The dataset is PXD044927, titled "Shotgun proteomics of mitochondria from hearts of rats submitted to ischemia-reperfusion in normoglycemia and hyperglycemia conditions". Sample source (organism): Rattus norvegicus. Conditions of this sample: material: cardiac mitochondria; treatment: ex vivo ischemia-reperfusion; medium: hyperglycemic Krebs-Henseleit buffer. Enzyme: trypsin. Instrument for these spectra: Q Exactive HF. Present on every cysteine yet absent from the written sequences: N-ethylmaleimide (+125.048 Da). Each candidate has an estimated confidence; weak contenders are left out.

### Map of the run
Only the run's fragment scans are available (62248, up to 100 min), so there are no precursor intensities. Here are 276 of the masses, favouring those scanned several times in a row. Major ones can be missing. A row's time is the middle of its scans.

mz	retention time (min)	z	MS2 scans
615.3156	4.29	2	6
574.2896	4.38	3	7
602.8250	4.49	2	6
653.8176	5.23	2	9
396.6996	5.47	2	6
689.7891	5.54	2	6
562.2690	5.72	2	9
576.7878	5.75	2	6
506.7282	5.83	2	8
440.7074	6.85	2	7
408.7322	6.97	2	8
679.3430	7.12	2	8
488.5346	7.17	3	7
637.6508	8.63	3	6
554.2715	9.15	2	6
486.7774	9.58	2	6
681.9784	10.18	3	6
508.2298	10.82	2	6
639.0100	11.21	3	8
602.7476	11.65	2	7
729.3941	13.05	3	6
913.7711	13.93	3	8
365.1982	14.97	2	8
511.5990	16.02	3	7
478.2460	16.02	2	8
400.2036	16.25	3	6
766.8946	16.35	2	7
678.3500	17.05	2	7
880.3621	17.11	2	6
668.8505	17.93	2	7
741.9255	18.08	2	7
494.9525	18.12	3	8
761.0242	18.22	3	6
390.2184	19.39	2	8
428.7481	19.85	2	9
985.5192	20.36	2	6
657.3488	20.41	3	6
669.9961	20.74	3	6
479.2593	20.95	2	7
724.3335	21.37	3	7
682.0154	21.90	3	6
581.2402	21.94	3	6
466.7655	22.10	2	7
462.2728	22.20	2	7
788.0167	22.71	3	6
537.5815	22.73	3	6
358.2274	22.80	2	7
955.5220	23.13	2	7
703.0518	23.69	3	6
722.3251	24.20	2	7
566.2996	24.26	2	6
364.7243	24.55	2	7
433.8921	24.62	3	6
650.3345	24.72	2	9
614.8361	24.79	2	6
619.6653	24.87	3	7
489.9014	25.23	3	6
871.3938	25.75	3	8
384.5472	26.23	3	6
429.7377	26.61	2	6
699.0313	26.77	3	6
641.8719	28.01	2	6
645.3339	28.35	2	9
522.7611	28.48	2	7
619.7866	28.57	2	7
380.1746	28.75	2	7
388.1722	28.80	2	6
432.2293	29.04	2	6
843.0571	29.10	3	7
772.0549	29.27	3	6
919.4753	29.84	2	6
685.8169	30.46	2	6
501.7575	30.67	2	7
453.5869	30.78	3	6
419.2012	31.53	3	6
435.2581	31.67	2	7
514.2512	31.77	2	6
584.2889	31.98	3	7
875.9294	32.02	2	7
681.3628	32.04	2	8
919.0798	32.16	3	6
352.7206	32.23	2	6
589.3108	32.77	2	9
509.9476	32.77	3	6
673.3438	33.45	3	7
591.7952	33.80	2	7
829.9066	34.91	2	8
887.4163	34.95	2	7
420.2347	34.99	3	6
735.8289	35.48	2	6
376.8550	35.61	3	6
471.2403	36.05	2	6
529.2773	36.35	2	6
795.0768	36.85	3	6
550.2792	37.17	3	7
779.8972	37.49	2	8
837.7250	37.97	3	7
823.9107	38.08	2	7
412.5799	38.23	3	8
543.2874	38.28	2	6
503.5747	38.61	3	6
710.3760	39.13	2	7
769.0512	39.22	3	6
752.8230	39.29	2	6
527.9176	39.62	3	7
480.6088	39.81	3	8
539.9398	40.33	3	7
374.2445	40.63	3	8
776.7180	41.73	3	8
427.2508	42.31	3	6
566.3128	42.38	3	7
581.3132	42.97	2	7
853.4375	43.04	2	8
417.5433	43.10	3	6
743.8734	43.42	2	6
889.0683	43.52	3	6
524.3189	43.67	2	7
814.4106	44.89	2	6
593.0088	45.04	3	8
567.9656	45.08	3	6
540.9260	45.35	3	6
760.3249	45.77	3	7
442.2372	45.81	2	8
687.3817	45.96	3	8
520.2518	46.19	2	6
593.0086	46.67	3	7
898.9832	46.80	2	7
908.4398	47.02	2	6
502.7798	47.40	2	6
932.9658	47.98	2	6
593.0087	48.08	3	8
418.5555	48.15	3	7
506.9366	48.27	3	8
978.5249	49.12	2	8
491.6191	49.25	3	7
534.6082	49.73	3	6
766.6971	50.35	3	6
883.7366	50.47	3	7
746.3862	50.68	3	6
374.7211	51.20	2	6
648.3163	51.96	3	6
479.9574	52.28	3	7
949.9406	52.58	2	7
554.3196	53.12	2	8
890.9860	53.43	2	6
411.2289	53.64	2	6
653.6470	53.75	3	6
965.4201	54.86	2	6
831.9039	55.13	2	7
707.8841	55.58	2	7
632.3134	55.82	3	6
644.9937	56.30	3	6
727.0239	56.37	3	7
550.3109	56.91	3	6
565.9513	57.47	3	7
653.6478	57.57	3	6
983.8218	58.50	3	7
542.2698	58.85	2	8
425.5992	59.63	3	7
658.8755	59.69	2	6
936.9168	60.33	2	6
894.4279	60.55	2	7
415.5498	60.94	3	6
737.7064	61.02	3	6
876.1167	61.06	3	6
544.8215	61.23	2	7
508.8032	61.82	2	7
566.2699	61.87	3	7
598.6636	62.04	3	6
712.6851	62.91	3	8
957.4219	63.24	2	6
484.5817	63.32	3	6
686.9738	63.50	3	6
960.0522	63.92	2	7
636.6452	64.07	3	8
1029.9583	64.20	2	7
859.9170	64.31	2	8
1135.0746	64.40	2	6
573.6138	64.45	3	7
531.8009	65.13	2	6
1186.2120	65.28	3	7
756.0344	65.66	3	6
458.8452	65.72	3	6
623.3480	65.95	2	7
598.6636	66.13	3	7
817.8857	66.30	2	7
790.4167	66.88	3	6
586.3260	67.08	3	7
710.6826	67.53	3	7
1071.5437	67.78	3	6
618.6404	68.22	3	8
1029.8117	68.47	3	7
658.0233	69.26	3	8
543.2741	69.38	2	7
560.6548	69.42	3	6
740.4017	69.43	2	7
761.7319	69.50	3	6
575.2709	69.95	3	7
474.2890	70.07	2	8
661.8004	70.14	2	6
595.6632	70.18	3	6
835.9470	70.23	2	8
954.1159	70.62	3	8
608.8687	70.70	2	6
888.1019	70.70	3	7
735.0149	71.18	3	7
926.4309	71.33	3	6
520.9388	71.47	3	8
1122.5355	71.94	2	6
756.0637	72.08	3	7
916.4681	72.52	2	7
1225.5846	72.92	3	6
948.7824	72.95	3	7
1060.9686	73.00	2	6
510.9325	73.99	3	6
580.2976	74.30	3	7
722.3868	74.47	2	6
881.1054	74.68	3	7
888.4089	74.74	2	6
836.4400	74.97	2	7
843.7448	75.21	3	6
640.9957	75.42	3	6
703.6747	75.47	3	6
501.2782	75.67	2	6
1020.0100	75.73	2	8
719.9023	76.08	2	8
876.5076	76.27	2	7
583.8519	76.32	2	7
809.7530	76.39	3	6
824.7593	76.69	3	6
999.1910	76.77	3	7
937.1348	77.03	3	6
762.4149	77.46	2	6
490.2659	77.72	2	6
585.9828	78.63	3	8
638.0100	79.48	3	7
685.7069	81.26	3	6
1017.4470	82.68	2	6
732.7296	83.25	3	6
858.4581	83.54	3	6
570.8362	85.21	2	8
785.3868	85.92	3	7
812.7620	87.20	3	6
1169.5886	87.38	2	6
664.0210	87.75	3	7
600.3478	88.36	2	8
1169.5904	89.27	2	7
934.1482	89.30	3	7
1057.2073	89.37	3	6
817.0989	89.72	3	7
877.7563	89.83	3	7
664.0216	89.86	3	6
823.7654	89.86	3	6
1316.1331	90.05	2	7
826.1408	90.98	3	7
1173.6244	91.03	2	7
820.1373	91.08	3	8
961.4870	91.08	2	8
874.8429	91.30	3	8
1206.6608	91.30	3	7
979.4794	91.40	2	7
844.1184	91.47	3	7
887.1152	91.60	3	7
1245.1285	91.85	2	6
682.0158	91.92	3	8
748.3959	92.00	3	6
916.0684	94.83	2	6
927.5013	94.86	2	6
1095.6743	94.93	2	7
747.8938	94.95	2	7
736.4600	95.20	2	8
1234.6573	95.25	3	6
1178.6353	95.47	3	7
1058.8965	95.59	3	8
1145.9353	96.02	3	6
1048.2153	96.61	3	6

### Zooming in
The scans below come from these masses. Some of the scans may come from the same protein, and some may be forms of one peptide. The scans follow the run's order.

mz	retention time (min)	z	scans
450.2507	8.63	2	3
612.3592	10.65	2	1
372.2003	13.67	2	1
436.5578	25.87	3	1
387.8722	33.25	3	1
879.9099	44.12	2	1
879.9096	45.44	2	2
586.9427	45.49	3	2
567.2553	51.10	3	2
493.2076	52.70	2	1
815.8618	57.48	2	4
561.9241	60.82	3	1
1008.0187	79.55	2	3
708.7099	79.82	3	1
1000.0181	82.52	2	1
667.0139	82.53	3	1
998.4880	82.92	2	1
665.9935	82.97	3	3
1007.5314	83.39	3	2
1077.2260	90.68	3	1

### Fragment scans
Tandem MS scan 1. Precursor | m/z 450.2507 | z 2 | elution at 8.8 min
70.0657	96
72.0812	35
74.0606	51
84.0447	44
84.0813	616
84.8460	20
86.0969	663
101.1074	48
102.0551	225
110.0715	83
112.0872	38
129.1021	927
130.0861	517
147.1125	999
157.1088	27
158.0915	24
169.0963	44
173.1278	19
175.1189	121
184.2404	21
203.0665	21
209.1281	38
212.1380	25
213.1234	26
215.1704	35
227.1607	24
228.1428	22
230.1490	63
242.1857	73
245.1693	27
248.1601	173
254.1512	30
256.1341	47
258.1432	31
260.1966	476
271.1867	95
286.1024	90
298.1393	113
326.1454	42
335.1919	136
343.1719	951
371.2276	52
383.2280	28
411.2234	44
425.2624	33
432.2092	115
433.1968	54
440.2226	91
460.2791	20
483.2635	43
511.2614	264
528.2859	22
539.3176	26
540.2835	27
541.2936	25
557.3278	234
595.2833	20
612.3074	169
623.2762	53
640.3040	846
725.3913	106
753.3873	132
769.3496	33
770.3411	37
Best hit: RADPAELK (99%)
Protein: Electrogenic aspartate/glutamate antiporter SLC25A13, mitochondrial (Slc25a13, F1LZW6)
Ions assigned:
70.0657: imm(P)
84.0447: imm(E-18)
84.0813: imm(K-17)
86.0969: imm(L/I)
101.1074: imm(K)
102.0551: imm(E)
112.0872: imm(R-17)
129.1021: y1-18
130.0861: y1-17
147.1125: y1
169.0963: PA internal
228.1428: b2
242.1857: y2-18
256.1341: b5^2
260.1966: y2
298.1393: PAE internal
326.1454: b3-17
343.1719: b3
371.2276: y3-18
411.2234: PAEL internal
440.2226: b4
460.2791: y4
483.2635: a5
511.2614: b5
539.3176: y5-18
557.3278: y5
612.3074: a6
623.2762: b6-17
640.3040: b6
725.3913: a7
753.3873: b7

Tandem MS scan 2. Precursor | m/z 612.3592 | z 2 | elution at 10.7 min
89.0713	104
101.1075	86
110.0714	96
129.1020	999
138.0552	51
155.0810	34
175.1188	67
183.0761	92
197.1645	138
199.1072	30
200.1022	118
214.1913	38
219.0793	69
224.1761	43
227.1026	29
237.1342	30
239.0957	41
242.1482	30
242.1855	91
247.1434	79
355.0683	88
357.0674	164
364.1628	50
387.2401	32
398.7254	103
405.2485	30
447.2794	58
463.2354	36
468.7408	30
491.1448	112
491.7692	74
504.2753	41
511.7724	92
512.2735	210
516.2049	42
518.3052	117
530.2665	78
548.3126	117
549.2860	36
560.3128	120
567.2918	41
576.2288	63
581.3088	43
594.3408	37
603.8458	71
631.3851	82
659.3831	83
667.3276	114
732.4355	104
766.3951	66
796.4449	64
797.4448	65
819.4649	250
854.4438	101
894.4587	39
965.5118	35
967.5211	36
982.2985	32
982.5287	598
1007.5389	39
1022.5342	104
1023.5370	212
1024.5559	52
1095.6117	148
Best hit: KIYSTLAGSRK (99%)
Protein: Electrogenic aspartate/glutamate antiporter SLC25A13, mitochondrial (Slc25a13, F1LZW6)
Ions assigned:
101.1075: a1
129.1020: y1-18
214.1913: a2
224.1761: b2-18
242.1482: LAG internal
242.1855: b2
387.2401: b3-18
405.2485: b3
491.7692: y9^2
518.3052: y5
548.3126: y10^2
603.8458: p-17^2
631.3851: y6
732.4355: y7
819.4649: y8
965.5118: y9-17
982.5287: y9
1095.6117: y10
Another precursor seems to contribute: AQPEHVISQGR (2+), giving y1 175.1188, b2 200.1022, y5 560.3128, y6 659.3831, y7 796.4449, y9 1022.5342

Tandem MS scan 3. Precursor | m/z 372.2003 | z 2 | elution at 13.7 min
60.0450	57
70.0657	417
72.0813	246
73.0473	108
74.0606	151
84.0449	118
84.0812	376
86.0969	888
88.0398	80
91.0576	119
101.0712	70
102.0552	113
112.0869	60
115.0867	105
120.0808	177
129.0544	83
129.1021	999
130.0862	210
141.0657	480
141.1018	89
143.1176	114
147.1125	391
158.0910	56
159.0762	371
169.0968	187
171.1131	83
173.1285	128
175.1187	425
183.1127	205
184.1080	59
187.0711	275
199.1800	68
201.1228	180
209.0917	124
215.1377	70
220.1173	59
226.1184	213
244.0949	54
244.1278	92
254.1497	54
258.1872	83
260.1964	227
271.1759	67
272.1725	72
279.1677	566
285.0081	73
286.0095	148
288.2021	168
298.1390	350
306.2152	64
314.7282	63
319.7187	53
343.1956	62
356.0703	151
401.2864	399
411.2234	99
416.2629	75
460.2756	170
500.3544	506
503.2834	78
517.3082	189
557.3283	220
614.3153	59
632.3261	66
Best hit: ADPAELK (25%) / other (75%)
Protein: Electrogenic aspartate/glutamate antiporter SLC25A13, mitochondrial (Slc25a13, F1LZW6), if the peptide is right
Ions assigned:
70.0657: imm(P)
84.0449: imm(E-18)
84.0812: imm(K-17)
86.0969: imm(L/I)
88.0398: imm(D)
102.0552: imm(E)
129.1021: y1-18
130.0862: y1-17
147.1125: y1
159.0762: a2
187.0711: b2
260.1964: y2
279.1677: y5^2
298.1390: PAE internal
411.2234: PAEL internal
460.2756: y4
557.3283: y5

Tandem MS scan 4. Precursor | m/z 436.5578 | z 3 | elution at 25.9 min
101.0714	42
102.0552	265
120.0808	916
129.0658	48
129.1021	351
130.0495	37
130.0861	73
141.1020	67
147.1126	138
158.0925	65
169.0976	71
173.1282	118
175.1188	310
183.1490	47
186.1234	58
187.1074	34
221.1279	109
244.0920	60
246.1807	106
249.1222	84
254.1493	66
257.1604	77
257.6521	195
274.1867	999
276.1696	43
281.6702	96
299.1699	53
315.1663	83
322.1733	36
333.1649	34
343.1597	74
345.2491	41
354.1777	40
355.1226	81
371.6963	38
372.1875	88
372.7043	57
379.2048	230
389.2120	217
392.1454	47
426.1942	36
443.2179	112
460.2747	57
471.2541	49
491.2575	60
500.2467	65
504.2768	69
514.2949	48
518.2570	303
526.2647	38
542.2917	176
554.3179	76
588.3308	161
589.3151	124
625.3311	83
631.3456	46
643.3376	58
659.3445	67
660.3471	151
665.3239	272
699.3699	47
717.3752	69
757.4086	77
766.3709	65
Best hit: AGKGEVTFEDVR (99%)
Protein: Electrogenic aspartate/glutamate antiporter SLC25A13, mitochondrial (Slc25a13, F1LZW6)
Ions assigned:
101.0714: a2
102.0552: imm(E)
120.0808: b3-18^2
129.0658: b2
158.0925: y1-17
175.1188: y1
186.1234: GK internal
221.1279: TF-28 internal
249.1222: TF internal
257.1604: b3
274.1867: y2
315.1663: KGE internal
322.1733: b7^2
333.1649: y5^2
372.1875: y3-17
389.2120: y3
392.1454: FED internal
426.1942: b5-17
443.2179: b5
500.2467: y4-18
514.2949: a6
518.2570: y4
542.2917: b6
625.3311: b7-18
643.3376: b7
665.3239: y5
766.3709: y6
Another precursor seems to contribute: FKASGVEGADVVK (3+), giving y1 147.1126, y2 246.1807, b2 276.1696, y3 345.2491, y4 460.2747, b5 491.2575, y6 588.3308, y7 717.3752

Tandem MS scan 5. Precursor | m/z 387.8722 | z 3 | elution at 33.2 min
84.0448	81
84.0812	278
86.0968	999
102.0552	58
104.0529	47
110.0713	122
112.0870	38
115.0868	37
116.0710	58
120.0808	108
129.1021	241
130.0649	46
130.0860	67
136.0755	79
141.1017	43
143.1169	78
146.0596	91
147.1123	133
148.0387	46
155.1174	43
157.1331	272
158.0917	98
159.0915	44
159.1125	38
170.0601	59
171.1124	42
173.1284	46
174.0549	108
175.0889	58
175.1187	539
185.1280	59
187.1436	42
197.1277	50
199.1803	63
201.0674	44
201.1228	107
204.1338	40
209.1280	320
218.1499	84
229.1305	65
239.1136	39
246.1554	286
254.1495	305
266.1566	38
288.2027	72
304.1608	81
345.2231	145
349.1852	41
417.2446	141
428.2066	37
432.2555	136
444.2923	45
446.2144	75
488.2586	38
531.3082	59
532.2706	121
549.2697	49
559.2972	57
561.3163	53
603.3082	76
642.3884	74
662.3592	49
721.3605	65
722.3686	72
Best hit: GRMTLADIER (99%)
Protein: Electrogenic aspartate/glutamate antiporter SLC25A13, mitochondrial (Slc25a13, F1LZW6)
Ions assigned:
84.0448: imm(E-18)
86.0968: imm(L/I)
102.0552: imm(E)
104.0529: imm(M)
112.0870: imm(R-17)
158.0917: y1-17
175.1187: y1
209.1280: y3^2
304.1608: y2
417.2446: y3
428.2066: b4-18
446.2144: b4
531.3082: a5
532.2706: y4
559.2972: b5
603.3082: y5

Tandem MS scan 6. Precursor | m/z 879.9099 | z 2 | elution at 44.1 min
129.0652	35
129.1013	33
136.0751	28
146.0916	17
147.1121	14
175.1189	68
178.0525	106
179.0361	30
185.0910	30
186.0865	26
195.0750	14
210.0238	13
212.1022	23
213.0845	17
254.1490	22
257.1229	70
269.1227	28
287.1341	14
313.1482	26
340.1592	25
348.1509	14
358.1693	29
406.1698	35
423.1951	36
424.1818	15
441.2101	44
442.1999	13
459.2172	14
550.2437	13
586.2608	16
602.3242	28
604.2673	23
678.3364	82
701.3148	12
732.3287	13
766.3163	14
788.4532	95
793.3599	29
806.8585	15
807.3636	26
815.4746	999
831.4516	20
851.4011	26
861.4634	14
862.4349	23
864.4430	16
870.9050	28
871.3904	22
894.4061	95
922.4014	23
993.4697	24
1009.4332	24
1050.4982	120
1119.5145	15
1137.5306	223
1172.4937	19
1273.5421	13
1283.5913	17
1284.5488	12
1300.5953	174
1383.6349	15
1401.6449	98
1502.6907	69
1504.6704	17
Best hit: AGQTTYSGVTDCFRK (99%)
Protein: Electrogenic aspartate/glutamate antiporter SLC25A13, mitochondrial (Slc25a13, F1LZW6)
Ions assigned:
129.0652: b2
129.1013: y1-18
136.0751: imm(Y)
147.1121: y1
186.0865: GQ internal
257.1229: b3
269.1227: GQT-18 internal
287.1341: GQT internal
340.1592: b4-18
358.1693: b4
441.2101: b5-18
459.2172: b5
604.2673: b6-18
678.3364: y4
701.3148: y11^2
793.3599: y5
806.8585: b14^2
807.3636: y13-17^2
870.9050: p-18^2
871.3904: p-17^2
894.4061: y6
993.4697: y7
1050.4982: y8
1119.5145: y9-18
1137.5306: y9
1300.5953: y10
1383.6349: y11-18
1401.6449: y11
1502.6907: y12

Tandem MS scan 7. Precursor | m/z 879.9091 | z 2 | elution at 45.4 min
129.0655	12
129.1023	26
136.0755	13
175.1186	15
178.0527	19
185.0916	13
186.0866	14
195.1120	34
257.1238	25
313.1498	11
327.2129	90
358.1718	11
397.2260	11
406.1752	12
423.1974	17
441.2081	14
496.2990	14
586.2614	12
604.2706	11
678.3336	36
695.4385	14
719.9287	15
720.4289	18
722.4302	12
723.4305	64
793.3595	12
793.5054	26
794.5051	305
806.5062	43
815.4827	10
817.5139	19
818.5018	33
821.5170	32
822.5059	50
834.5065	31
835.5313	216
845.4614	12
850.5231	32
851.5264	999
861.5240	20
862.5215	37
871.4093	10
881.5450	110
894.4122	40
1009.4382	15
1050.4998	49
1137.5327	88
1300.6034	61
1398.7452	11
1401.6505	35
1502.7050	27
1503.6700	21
Same precursor as scan 6. The peaks in common include scan 6's y4, y5, y6, y8, y9, y10, y11 and y12.
Best hit: AGQTTYSGVTDCFRK (99%)
Protein: Electrogenic aspartate/glutamate antiporter SLC25A13, mitochondrial (Slc25a13, F1LZW6)
Ions assigned:
129.0655: b2
129.1023: y1-18
136.0755: imm(Y)
257.1238: b3
358.1718: b4
441.2081: b5-18
604.2706: b6-18
678.3336: y4
793.3595: y5
894.4122: y6
1050.4998: y8
1137.5327: y9
1300.6034: y10
1401.6505: y11
1502.7050: y12

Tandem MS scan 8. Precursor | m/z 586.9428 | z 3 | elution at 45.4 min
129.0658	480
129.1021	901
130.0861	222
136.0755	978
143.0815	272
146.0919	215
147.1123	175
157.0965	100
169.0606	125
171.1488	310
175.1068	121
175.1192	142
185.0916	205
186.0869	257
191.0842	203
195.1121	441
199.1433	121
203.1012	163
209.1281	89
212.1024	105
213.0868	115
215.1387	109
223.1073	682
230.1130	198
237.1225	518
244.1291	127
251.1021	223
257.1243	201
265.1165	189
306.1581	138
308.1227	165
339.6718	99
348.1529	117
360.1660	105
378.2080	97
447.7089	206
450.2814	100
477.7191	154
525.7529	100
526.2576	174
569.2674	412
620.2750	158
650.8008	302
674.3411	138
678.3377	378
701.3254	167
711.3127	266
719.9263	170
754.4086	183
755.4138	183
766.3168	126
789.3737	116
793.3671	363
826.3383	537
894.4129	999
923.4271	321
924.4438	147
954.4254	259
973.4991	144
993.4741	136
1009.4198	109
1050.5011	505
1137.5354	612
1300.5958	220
The same neutral mass as scan 6, in a different charge state. Recurring here: that scan's y4, y5, y6, y7, y8, y9, y10 and y11^2.
Best hit: AGQTTYSGVTDCFRK (99%)
Protein: Electrogenic aspartate/glutamate antiporter SLC25A13, mitochondrial (Slc25a13, F1LZW6)
Ions assigned:
129.0658: b2
129.1021: y1-18
130.0861: y1-17
136.0755: imm(Y)
147.1123: y1
157.0965: GV internal
175.1068: TT-28 internal
185.0916: TT-18 internal
186.0869: GQ internal
203.1012: TT internal
212.1024: QT-18 internal
223.1073: YS-28 internal
230.1130: QT internal
237.1225: TY-28 internal
244.1291: SGV internal
251.1021: YS internal
257.1243: b3
265.1165: TY internal
308.1227: YSG internal
339.6718: y4^2
447.7089: y6^2
450.2814: y3
525.7529: y8^2
569.2674: y9^2
650.8008: y10^2
678.3377: y4
701.3254: y11^2
793.3671: y5
894.4129: y6
993.4741: y7
1050.5011: y8
1137.5354: y9
1300.5958: y10

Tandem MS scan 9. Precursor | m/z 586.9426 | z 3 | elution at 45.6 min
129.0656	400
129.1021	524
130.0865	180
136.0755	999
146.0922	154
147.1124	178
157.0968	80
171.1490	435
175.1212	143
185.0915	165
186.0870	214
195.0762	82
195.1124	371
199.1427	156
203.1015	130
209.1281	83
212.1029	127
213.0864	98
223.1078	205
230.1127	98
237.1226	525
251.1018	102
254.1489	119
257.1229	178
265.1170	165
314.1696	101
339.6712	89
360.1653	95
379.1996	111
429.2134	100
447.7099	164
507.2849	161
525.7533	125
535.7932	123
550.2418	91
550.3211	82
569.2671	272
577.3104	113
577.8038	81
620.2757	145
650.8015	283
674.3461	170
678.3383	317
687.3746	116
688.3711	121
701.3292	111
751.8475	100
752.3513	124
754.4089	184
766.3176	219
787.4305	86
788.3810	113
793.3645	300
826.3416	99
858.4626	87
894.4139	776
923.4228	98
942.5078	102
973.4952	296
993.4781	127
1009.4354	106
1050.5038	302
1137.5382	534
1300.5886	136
Same precursor as scan 8 and at about the same time. Shared peaks include that scan's y7, y8, y8^2, y9, y9^2, y10, y10^2 and y11^2.
Best hit: AGQTTYSGVTDCFRK (99%)
Protein: Electrogenic aspartate/glutamate antiporter SLC25A13, mitochondrial (Slc25a13, F1LZW6)
Ions assigned:
129.0656: b2
129.1021: y1-18
130.0865: y1-17
136.0755: imm(Y)
147.1124: y1
157.0968: GV internal
185.0915: TT-18 internal
186.0870: GQ internal
203.1015: TT internal
212.1029: QT-18 internal
223.1078: YS-28 internal
230.1127: QT internal
237.1226: TY-28 internal
251.1018: YS internal
257.1229: b3
265.1170: TY internal
339.6712: y4^2
447.7099: y6^2
525.7533: y8^2
569.2671: y9^2
650.8015: y10^2
678.3383: y4
701.3292: y11^2
751.8475: y12^2
752.3513: y12^2 iso1
793.3645: y5
894.4139: y6
993.4781: y7
1050.5038: y8
1137.5382: y9
1300.5886: y10

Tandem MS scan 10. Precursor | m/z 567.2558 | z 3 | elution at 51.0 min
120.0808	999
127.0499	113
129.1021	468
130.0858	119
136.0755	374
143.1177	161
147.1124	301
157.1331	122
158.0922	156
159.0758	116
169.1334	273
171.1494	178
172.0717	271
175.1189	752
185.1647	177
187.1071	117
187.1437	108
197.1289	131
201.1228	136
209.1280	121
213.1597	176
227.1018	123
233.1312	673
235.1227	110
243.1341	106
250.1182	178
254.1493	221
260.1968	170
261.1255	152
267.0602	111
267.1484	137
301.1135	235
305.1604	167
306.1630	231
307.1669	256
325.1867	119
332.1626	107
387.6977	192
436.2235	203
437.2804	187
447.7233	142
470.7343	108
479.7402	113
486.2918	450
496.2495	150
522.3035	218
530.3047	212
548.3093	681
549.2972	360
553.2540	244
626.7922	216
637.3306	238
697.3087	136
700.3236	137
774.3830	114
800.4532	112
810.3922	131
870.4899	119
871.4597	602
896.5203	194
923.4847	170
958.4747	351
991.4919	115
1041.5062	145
Best hit: NGEFFM(+15.99)SPHDFVTR (99%)
Protein: Electrogenic aspartate/glutamate antiporter SLC25A13, mitochondrial (Slc25a13, F1LZW6)
Ions assigned:
120.0808: imm(F)
158.0922: y1-17
172.0717: b2
175.1189: y1
301.1135: b3
387.6977: y6^2
436.2235: y7^2
470.7343: y8-18^2
479.7402: y8^2
522.3035: y4
553.2540: y9^2
626.7922: y10^2
637.3306: y5
700.3236: y11^2
774.3830: y6
958.4747: y8
1041.5062: y9-64

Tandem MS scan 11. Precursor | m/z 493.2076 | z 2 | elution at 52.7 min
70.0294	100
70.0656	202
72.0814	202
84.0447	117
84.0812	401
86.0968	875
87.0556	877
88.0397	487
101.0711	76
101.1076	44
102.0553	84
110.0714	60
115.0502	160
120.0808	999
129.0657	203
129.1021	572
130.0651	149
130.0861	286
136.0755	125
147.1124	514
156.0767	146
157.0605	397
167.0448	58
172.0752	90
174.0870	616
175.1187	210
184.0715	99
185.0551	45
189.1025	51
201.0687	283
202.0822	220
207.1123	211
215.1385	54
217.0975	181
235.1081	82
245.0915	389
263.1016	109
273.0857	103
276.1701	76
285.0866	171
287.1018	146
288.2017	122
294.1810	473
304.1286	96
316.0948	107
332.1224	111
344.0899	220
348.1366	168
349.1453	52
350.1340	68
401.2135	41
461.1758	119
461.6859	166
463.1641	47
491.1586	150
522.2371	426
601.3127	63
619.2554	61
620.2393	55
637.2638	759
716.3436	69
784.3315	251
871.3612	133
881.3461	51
Best hit: NSFDCFK (99%)
Protein: Electrogenic aspartate/glutamate antiporter SLC25A13, mitochondrial (Slc25a13, F1LZW6) (or a close relative)
Ions assigned:
84.0812: imm(K-17)
87.0556: a1
88.0397: imm(D)
101.1076: imm(K)
120.0808: imm(F)
129.1021: y1-18
130.0861: y1-17
147.1124: y1
174.0870: a2
184.0715: b2-18
185.0551: b2-17
202.0822: b2
207.1123: SF-28 internal
217.0975: SF-18 internal
235.1081: SF internal
263.1016: FD internal
276.1701: y2-18
294.1810: y2
316.0948: DC-28 internal
332.1224: b3-17
344.0899: DC internal
350.1340: SFD internal
491.1586: FDC internal
522.2371: y3
619.2554: y4-18
620.2393: y4-17
637.2638: y4
784.3315: y5
871.3612: y6

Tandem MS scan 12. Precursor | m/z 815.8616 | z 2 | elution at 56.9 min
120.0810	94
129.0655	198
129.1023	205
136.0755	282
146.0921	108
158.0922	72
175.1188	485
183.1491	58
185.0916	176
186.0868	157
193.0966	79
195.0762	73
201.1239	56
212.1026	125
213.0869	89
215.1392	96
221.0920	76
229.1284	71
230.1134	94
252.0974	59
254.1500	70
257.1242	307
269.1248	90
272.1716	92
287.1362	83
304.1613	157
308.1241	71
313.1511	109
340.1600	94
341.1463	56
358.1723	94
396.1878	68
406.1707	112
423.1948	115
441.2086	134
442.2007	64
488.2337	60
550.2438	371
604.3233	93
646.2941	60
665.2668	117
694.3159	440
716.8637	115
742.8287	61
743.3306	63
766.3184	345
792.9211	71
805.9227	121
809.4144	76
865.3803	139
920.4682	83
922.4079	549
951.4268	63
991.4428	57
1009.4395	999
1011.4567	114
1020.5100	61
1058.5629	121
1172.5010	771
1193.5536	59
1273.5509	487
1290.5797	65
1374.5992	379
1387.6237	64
Compared with scan 7, the neutral mass is about 128.10 Da lighter. Shared peaks include scan 7's b2, b3 and b4. Moved by the same mass: scan 7's y4 to 550.2438 (y3 here), y5 to 665.2668 (y4 here), y6 to 766.3184 (y5 here), y8 to 922.4079 (y7 here), y9 to 1009.4395 (y8 here).
Best hit: AGQTTYSGVTDCFR (99%)
Protein: Electrogenic aspartate/glutamate antiporter SLC25A13, mitochondrial (Slc25a13, F1LZW6)
Ions assigned:
120.0810: imm(F)
129.0655: b2
136.0755: imm(Y)
158.0922: y1-17
175.1188: y1
186.0868: GQ internal
201.1239: VT internal
212.1026: QT-18 internal
229.1284: a3
230.1134: QT internal
257.1242: b3
269.1248: GQT-18 internal
287.1362: GQT internal
308.1241: YSG internal
340.1600: b4-18
341.1463: b4-17
358.1723: b4
441.2086: b5-18
550.2438: y3
665.2668: y4
742.8287: y12-18^2
743.3306: y12-18^2 iso1
766.3184: y5
865.3803: y6
922.4079: y7
1009.4395: y8
1172.5010: y9
1273.5509: y10
1374.5992: y11

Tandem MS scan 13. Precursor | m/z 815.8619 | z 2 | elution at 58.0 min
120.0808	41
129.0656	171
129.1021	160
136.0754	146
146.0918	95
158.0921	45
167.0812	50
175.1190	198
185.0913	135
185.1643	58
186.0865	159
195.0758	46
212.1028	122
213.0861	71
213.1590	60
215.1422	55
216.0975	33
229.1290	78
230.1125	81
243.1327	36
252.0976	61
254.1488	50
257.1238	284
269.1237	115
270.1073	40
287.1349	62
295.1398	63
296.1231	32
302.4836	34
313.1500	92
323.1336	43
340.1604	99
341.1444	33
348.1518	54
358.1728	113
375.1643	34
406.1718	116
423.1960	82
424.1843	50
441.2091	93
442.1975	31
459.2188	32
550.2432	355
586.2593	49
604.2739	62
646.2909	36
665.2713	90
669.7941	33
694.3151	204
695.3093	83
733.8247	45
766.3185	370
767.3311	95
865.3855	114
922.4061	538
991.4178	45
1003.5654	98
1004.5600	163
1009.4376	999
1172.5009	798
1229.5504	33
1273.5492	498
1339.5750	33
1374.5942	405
Same precursor as scan 12. Shared peaks include scan 12's y4, y5, y6, y7, y8, y9, y10 and y11.
Best hit: AGQTTYSGVTDCFR (99%)
Protein: Electrogenic aspartate/glutamate antiporter SLC25A13, mitochondrial (Slc25a13, F1LZW6)
Ions assigned:
120.0808: imm(F)
129.0656: b2
136.0754: imm(Y)
158.0921: y1-17
175.1190: y1
186.0865: GQ internal
212.1028: QT-18 internal
229.1290: a3
230.1125: QT internal
257.1238: b3
269.1237: GQT-18 internal
287.1349: GQT internal
340.1604: b4-18
341.1444: b4-17
358.1728: b4
441.2091: b5-18
459.2188: b5
550.2432: y3
604.2739: b6-18
665.2713: y4
766.3185: y5
865.3855: y6
922.4061: y7
1009.4376: y8
1172.5009: y9
1273.5492: y10
1374.5942: y11

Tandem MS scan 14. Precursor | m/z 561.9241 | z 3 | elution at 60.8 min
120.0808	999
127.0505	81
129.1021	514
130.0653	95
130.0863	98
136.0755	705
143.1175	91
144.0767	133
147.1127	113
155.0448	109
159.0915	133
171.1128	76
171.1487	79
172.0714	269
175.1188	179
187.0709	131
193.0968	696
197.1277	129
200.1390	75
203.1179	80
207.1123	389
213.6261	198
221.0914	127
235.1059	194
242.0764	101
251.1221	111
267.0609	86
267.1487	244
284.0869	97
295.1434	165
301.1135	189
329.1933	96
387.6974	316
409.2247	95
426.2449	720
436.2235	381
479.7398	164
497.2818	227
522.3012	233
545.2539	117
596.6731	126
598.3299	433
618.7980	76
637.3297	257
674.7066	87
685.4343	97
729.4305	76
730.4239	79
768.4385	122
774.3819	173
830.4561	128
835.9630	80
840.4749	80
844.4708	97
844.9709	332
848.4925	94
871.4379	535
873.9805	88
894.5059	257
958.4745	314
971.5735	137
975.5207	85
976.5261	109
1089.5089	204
Relative to scan 10, this peptide measures about 16.00 Da lighter. Shared peaks include scan 10's y1, y4, y5, y6, y6^2, y7^2, y8 and y8^2. Shifted by that mass, divided by the ion's charge: that scan's y9^2 to 545.2539, y10^2 to 618.7980.
Best hit: NGEFFMSPHDFVTR (99%)
Protein: Electrogenic aspartate/glutamate antiporter SLC25A13, mitochondrial (Slc25a13, F1LZW6)
Ions assigned:
120.0808: imm(F)
144.0767: a2
155.0448: b2-17
172.0714: b2
175.1188: y1
284.0869: b3-17
301.1135: b3
387.6974: y6^2
436.2235: y7^2
479.7398: y8^2
522.3012: y4
545.2539: y9^2
618.7980: y10^2
637.3297: y5
774.3819: y6
871.4379: y7
958.4745: y8
1089.5089: y9
Another precursor seems to contribute: AKPVVSFIAGITAPPGR (3+), giving b2 200.1390, y3 329.1933, y4 426.2449, y5 497.2818, y6 598.3299, b7 729.4305, y8 768.4385

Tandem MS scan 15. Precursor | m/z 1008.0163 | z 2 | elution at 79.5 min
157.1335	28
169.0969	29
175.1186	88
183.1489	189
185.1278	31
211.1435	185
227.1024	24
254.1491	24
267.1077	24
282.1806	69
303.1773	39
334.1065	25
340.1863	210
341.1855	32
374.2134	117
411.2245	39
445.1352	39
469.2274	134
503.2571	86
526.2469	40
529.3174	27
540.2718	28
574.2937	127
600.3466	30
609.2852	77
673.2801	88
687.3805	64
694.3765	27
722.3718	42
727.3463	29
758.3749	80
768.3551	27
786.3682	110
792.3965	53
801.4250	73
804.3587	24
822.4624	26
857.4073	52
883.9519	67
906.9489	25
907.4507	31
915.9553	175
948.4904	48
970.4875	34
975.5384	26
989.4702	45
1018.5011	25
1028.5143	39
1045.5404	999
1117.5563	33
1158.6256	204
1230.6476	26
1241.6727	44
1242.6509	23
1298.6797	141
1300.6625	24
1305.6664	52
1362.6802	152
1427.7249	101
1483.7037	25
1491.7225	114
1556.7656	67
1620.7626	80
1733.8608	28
Best hit: IAPLEEGM(+15.99)LPFNLAEAQR (99%)
Protein: Electrogenic aspartate/glutamate antiporter SLC25A13, mitochondrial (Slc25a13, F1LZW6)
Ions assigned:
157.1335: a2
169.0969: AP internal
175.1186: y1
183.1489: PL-28 internal
185.1278: b2
211.1435: PL internal
282.1806: b3
303.1773: y2
334.1065: EGM(+15.99) internal
340.1863: PLE internal
374.2134: y3
411.2245: APLE internal
469.2274: PLEE internal
503.2571: y4
526.2469: PLEEG internal
574.2937: y5
687.3805: y6
801.4250: y7
857.4073: b8
883.9519: y16-64^2
906.9489: y16-18^2
907.4507: y16-17^2
915.9553: y16^2
948.4904: y8
970.4875: b9
1028.5143: y9-17
1045.5404: y9
1158.6256: y10
1298.6797: y12-64
1305.6664: y11
1362.6802: y12
1427.7249: y13-64
1491.7225: y13
1556.7656: y14-64
1620.7626: y14
1733.8608: y15

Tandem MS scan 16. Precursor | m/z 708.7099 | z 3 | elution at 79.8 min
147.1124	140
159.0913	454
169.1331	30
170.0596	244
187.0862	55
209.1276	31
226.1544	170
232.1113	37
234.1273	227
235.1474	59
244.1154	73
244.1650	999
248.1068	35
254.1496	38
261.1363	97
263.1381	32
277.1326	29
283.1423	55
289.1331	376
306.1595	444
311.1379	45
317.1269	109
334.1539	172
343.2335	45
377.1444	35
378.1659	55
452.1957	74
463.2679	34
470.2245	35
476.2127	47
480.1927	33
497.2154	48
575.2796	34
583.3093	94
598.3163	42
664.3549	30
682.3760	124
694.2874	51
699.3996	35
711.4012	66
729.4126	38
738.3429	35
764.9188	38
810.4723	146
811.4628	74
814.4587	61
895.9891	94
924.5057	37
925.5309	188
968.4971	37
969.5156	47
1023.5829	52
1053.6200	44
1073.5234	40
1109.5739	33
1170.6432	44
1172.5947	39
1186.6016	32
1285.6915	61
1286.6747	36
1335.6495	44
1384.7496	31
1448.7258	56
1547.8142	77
Best hit: WFYVDFGGVKPVGSELVPK (99%)
Protein: Electrogenic aspartate/glutamate antiporter SLC25A13, mitochondrial (Slc25a13, F1LZW6)
Ions assigned:
147.1124: y1
159.0913: imm(W)
226.1544: y2-18
244.1650: y2
254.1496: PVG internal
263.1381: YV internal
283.1423: FY-28 internal
306.1595: a2
311.1379: FY internal
334.1539: b2
343.2335: y3
377.1444: DFGG internal
378.1659: YVD internal
463.2679: y9^2
470.2245: PVGSE internal
497.2154: b3
583.3093: PVGSEL internal
711.4012: y7-18
729.4126: y7
764.9188: y15^2
810.4723: y8-18
811.4628: y8-17
814.4587: y16^2
895.9891: y17^2
925.5309: y9
969.5156: y18^2
1053.6200: y10

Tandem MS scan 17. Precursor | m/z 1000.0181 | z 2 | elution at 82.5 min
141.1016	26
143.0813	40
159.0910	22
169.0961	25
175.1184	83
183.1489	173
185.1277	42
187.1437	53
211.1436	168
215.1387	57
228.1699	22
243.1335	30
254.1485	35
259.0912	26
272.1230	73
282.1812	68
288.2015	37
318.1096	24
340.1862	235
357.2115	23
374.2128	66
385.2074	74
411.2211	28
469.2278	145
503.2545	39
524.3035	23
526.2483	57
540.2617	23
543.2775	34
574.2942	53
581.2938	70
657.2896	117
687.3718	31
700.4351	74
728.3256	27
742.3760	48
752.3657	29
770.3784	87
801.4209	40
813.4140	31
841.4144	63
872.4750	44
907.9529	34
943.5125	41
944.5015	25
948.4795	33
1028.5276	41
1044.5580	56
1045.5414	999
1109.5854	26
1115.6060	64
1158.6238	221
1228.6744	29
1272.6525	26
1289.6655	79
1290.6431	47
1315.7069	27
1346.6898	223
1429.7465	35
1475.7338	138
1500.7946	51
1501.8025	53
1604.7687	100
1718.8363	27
Relative to scan 15, the neutral mass is about 16.00 Da lighter. Shared peaks include that scan's y3, y4, y5, y6, y7, y8, y9 and y10. Shifted by that mass: scan 15's b8 to 841.4144, y11 to 1289.6655, y12 to 1346.6898, y13 to 1475.7338, y14 to 1604.7687.
Best hit: IAPLEEGMLPFNLAEAQR (99%)
Protein: Electrogenic aspartate/glutamate antiporter SLC25A13, mitochondrial (Slc25a13, F1LZW6)
Ions assigned:
141.1016: AP-28 internal
169.0961: AP internal
175.1184: y1
183.1489: PL-28 internal
185.1277: b2
211.1436: PL internal
215.1387: LE-28 internal
243.1335: LE internal
259.0912: EE internal
282.1812: b3
318.1096: EGM internal
340.1862: PLE internal
374.2128: y3
411.2211: APLE internal
469.2278: PLEE internal
503.2545: y4
524.3035: b5
526.2483: PLEEG internal
574.2942: y5
657.2896: PLEEGM internal
687.3718: y6
801.4209: y7
813.4140: a8
841.4144: b8
907.9529: y16^2
948.4795: y8
1028.5276: y9-17
1045.5414: y9
1158.6238: y10
1272.6525: y11-17
1289.6655: y11
1346.6898: y12
1475.7338: y13
1604.7687: y14
Another precursor seems to contribute: AAELIANSLATAGDGLIELR (2+), giving b2 143.0813, b3 272.1230, y2 288.2015, b4 385.2074, y6 700.4351, y8 872.4750, y9 943.5125, y11 1115.6060, y15 1500.7946

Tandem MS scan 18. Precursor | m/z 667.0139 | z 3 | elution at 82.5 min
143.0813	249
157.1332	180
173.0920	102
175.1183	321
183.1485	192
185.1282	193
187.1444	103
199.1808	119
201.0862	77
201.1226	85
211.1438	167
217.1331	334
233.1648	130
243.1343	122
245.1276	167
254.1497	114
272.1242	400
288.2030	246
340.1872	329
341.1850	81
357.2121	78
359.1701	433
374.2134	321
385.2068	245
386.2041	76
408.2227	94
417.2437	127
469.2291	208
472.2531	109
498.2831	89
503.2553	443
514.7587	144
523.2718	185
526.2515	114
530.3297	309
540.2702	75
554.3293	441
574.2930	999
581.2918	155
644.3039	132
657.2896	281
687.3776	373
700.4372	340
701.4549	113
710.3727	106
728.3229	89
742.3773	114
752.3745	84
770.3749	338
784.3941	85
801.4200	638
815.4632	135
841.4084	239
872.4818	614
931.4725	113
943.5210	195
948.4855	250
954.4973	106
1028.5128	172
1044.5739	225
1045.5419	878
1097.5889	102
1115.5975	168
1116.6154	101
Same neutral mass as scan 17, in a different charge state and at about the same time. Recurring here: that scan's y1, y3, y4, y5, y6, y7, y8 and y9.
Best hit: IAPLEEGMLPFNLAEAQR (99%)
Protein: Electrogenic aspartate/glutamate antiporter SLC25A13, mitochondrial (Slc25a13, F1LZW6)
Ions assigned:
157.1332: a2
173.0920: AE-28 internal
175.1183: y1
183.1485: PL-28 internal
185.1282: b2
201.0862: AE internal
211.1438: PL internal
217.1331: PF-28 internal
243.1343: LE internal
245.1276: PF internal
340.1872: PLE internal
359.1701: PFN internal
374.2134: y3
469.2291: PLEE internal
472.2531: LPFN internal
503.2553: y4
514.7587: y9-17^2
523.2718: y9^2
526.2515: PLEEG internal
574.2930: y5
657.2896: PLEEGM internal
687.3776: y6
710.3727: b7
784.3941: y7-17
801.4200: y7
841.4084: b8
948.4855: y8
954.4973: b9
1028.5128: y9-17
1045.5419: y9
Another precursor seems to contribute: AAELIANSLATAGDGLIELR (3+), giving b2 143.0813, b3 272.1242, y2 288.2030, b4 385.2068, y3 417.2437, y4 530.3297, y6 700.4372, y7 815.4632, y8 872.4818, y9 943.5210, y11 1115.5975

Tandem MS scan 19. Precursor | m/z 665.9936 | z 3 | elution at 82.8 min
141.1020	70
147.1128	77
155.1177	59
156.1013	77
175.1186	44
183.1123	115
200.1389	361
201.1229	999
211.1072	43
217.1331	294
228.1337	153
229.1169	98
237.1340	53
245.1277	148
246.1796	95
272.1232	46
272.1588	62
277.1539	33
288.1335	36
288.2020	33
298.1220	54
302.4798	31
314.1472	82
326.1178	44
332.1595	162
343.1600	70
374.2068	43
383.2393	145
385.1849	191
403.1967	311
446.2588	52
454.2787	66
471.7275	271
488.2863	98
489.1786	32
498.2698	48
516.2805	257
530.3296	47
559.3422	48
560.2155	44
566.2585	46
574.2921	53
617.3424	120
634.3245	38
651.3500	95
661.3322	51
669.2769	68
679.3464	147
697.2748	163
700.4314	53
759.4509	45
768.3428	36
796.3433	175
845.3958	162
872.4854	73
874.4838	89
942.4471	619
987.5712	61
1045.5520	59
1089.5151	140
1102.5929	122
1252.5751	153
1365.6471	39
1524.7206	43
Best hit: DIPFSAIYFPCYAHVK (99%)
Protein: Electrogenic aspartate/glutamate antiporter SLC25A13, mitochondrial (Slc25a13, F1LZW6)
Ions assigned:
147.1128: y1
201.1229: a2
211.1072: b2-18
229.1169: b2
246.1796: y2
272.1588: SAI internal
314.1472: PFS-18 internal
332.1595: PFS internal
383.2393: y3
403.1967: PFSA internal
454.2787: y4
471.7275: y7^2
489.1786: PCY internal
516.2805: PFSAI internal
560.2155: PCYA internal
617.3424: y5
679.3464: PFSAIY internal
697.2748: PCYAH internal
796.3433: PCYAHV internal
845.3958: y6
942.4471: y7
1089.5151: y8
1252.5751: y9
1365.6471: y10
Another precursor seems to contribute: AAELIANSLATAGDGLIELR (3+), giving y1 175.1186, b3 272.1232, y2 288.2020, y4 530.3296, y6 700.4314, y8 872.4854

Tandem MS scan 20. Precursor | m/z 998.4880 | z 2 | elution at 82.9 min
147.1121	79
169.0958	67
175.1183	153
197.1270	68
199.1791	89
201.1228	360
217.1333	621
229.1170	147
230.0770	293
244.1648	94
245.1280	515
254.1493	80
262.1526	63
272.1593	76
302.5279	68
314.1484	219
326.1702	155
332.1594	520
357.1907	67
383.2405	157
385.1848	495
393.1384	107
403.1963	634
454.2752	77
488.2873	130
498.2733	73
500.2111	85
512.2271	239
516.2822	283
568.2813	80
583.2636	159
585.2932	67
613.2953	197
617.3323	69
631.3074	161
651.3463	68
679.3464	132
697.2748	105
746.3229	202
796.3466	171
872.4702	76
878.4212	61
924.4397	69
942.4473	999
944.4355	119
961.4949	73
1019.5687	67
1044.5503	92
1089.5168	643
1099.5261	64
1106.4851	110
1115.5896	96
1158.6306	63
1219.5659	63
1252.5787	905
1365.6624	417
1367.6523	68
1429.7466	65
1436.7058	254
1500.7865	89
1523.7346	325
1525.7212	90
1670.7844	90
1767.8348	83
Best hit: DIPFSAIYFPVYAHCK (80%) / DIPFSAIYFPCYAHVK (5%)
Another sequence also explains some of the peaks.
Protein: Electrogenic aspartate/glutamate antiporter SLC25A12, mitochondrial (Slc25a12, F1LX07), if the peptide is right
Ions assigned, taking the likeliest candidate:
147.1121: y1
197.1270: PV internal
201.1228: a2
217.1333: PF-28 internal
229.1170: b2
245.1280: PF internal
254.1493: SAI-18 internal
272.1593: SAI internal
314.1484: PFS-18 internal
326.1702: b3
332.1594: PFS internal
403.1963: PFSA internal
512.2271: y3
516.2822: PFSAI internal
583.2636: y4
613.2953: b6-18
631.3074: b6
679.3464: PFSAIY internal
746.3229: y5
796.3466: PVYAHC internal
942.4473: y7
1089.5168: y8
1252.5787: y9
1365.6624: y10
1436.7058: y11
1523.7346: y12
1670.7844: y13

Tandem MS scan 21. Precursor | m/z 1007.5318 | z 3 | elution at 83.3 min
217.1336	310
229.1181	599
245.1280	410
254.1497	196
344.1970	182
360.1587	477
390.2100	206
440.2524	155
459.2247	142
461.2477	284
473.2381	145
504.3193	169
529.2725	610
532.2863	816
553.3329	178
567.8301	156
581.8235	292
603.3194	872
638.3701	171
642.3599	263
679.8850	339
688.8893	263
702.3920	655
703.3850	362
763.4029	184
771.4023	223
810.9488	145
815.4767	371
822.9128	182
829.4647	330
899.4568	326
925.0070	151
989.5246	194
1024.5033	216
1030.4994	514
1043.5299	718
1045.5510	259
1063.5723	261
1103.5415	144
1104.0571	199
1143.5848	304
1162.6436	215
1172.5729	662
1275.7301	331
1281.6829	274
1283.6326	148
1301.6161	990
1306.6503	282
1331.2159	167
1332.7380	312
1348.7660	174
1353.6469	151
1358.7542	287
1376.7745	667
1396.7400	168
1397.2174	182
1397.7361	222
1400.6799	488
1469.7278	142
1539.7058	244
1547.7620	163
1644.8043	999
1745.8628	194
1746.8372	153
Best hit: DIMVTIRPHVLTPFVEECLVAAAGGTR (99%)
Protein: Electrogenic aspartate/glutamate antiporter SLC25A13, mitochondrial (Slc25a13, F1LZW6)
Ions assigned:
217.1336: PF-28 internal
229.1181: b2
245.1280: PF internal
344.1970: PFV internal
360.1587: b3
390.2100: y4
459.2247: b4
461.2477: y5
473.2381: PFVE internal
532.2863: y6
581.8235: b10^2
603.3194: y7
638.3701: b11^2
679.8850: b12-18^2
688.8893: b12^2
702.3920: y8
810.9488: b14^2
815.4767: y9
822.9128: y15^2
829.4647: b7
925.0070: b16^2
989.5246: b17^2
1043.5299: y10
1045.5510: b9-18
1063.5723: b9
1103.5415: b18^2
1162.6436: b10
1172.5729: y11
1275.7301: b11
1281.6829: y23^2
1301.6161: y12
1331.2159: y24^2
1358.7542: b12-18
1376.7745: b12
1396.7400: y25^2
1400.6799: y13
1547.7620: y14
1644.8043: y15
1745.8628: y16

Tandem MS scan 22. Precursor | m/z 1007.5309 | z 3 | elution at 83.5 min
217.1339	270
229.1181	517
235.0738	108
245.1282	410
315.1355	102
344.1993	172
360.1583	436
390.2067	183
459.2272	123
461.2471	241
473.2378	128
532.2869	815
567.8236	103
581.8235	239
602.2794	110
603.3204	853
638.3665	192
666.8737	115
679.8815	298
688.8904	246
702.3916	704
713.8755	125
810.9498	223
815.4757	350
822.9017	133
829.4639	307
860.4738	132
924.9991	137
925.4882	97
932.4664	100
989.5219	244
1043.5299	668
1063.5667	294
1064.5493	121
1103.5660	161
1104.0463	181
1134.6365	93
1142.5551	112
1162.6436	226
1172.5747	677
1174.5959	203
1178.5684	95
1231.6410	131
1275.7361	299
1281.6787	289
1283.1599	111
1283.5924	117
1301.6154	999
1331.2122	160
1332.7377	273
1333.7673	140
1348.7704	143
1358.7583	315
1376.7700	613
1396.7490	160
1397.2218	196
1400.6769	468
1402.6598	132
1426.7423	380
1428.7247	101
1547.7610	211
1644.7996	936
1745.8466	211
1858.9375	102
The same precursor as scan 21 and at about the same time. Shared peaks include that scan's y13, y14, y15, y15^2, y16, y23^2, y24^2 and y25^2.
Best hit: DIMVTIRPHVLTPFVEECLVAAAGGTR (99%)
Protein: Electrogenic aspartate/glutamate antiporter SLC25A13, mitochondrial (Slc25a13, F1LZW6)
Ions assigned:
217.1339: PF-28 internal
229.1181: b2
245.1282: PF internal
344.1993: IMV internal
360.1583: b3
390.2067: y4
459.2272: b4
461.2471: y5
473.2378: PFVE internal
532.2869: y6
581.8235: b10^2
602.2794: PFVEE internal
603.3204: y7
638.3665: b11^2
679.8815: b12-18^2
688.8904: b12^2
702.3916: y8
810.9498: b14^2
815.4757: y9
822.9017: y15^2
829.4639: b7
860.4738: b15^2
924.9991: b16^2
989.5219: b17^2
1043.5299: y10
1063.5667: b9
1103.5660: b18^2
1162.6436: b10
1172.5747: y11
1174.5959: y21^2
1275.7361: b11
1281.6787: y23^2
1283.5924: y12-18
1301.6154: y12
1331.2122: y24^2
1348.7704: a12
1358.7583: b12-18
1376.7700: b12
1396.7490: y25^2
1400.6769: y13
1547.7610: y14
1644.7996: y15
1745.8466: y16
1858.9375: y17

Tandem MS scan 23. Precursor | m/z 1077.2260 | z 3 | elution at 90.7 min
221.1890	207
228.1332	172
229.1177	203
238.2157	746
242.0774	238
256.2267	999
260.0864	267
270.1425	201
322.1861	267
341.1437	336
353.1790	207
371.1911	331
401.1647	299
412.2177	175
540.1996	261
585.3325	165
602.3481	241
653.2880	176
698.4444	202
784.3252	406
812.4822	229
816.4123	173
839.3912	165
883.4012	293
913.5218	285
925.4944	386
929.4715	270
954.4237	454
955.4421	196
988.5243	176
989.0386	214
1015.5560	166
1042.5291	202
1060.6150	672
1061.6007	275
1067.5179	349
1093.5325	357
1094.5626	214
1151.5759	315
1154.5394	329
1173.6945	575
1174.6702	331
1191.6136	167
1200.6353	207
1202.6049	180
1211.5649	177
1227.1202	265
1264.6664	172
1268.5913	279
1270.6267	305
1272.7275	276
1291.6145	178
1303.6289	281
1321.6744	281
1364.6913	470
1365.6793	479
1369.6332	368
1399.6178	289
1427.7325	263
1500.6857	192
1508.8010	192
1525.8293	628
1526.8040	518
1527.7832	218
Best hit: DGSVPLLAEIFAGGCAGGSQVIFTNPLEIVK with an M+2 precursor (50%) / DGSVPLLAEIFAGGCAGGSQ(+0.98)VIFTNPLEIVK with an M+1 precursor (5%) / other (45%)
Deamidation and a 13C precursor both add about 1 Da.
Protein: Electrogenic aspartate/glutamate antiporter SLC25A13, mitochondrial (Slc25a13, F1LZW6), if the peptide is right
Ions assigned, taking the likeliest candidate:
242.0774: b3-18
260.0864: b3
341.1437: b4-18
698.4444: y6
812.4822: y7
913.5218: y8
1060.6150: y9
1173.6945: y10
1264.6664: y24-18^2
1321.6744: y25-17^2

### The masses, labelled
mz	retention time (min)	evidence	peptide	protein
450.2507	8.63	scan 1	RADPAELK	Slc25a13
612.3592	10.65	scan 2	KIYSTLAGSRK	Slc25a13
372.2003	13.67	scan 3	ADPAELK (only a guess)	Slc25a13, if the peptide is right
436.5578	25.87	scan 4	AGKGEVTFEDVR	Slc25a13
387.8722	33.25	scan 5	GRMTLADIER	Slc25a13
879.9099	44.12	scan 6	AGQTTYSGVTDCFRK	Slc25a13
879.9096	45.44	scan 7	AGQTTYSGVTDCFRK	Slc25a13
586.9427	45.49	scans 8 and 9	AGQTTYSGVTDCFRK	Slc25a13
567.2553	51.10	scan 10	NGEFFM(+15.99)SPHDFVTR	Slc25a13
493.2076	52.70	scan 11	NSFDCFK	Slc25a13 (or a close relative)
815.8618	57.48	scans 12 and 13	AGQTTYSGVTDCFR	Slc25a13
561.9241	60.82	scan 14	NGEFFMSPHDFVTR	Slc25a13
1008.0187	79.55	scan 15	IAPLEEGM(+15.99)LPFNLAEAQR	Slc25a13
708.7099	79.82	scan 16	WFYVDFGGVKPVGSELVPK	Slc25a13
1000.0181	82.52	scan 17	IAPLEEGMLPFNLAEAQR	Slc25a13
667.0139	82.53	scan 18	IAPLEEGMLPFNLAEAQR	Slc25a13
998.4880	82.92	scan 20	DIPFSAIYFPVYAHCK (uncertain)	Slc25a12, if the peptide is right
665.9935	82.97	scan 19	DIPFSAIYFPCYAHVK	Slc25a13
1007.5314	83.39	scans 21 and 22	DIMVTIRPHVLTPFVEECLVAAAGGTR	Slc25a13
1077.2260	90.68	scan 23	DGSVPLLAEIFAGGCAGGSQVIFTNPLEIVK with an M+2 precursor (uncertain)	Slc25a13, if the peptide is right

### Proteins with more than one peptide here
- Scans 1, 2, 4, 5, 6, 7, 8, 9, 10, 11, 12, 13, 14, 15, 16, 17, 18, 19, 21 and 22: 12 peptides of Electrogenic aspartate/glutamate antiporter SLC25A13, mitochondrial (Slc25a13, F1LZW6). These scans cover residues 11-18, 30-43, 102-113, 185-211, 235-245, 283-310, 374-380, 494-509, 555-569 and 607-625 of its 676 residues. 1 of the peptides could also come from a close relative. Scans 3 and 23 may belong here too.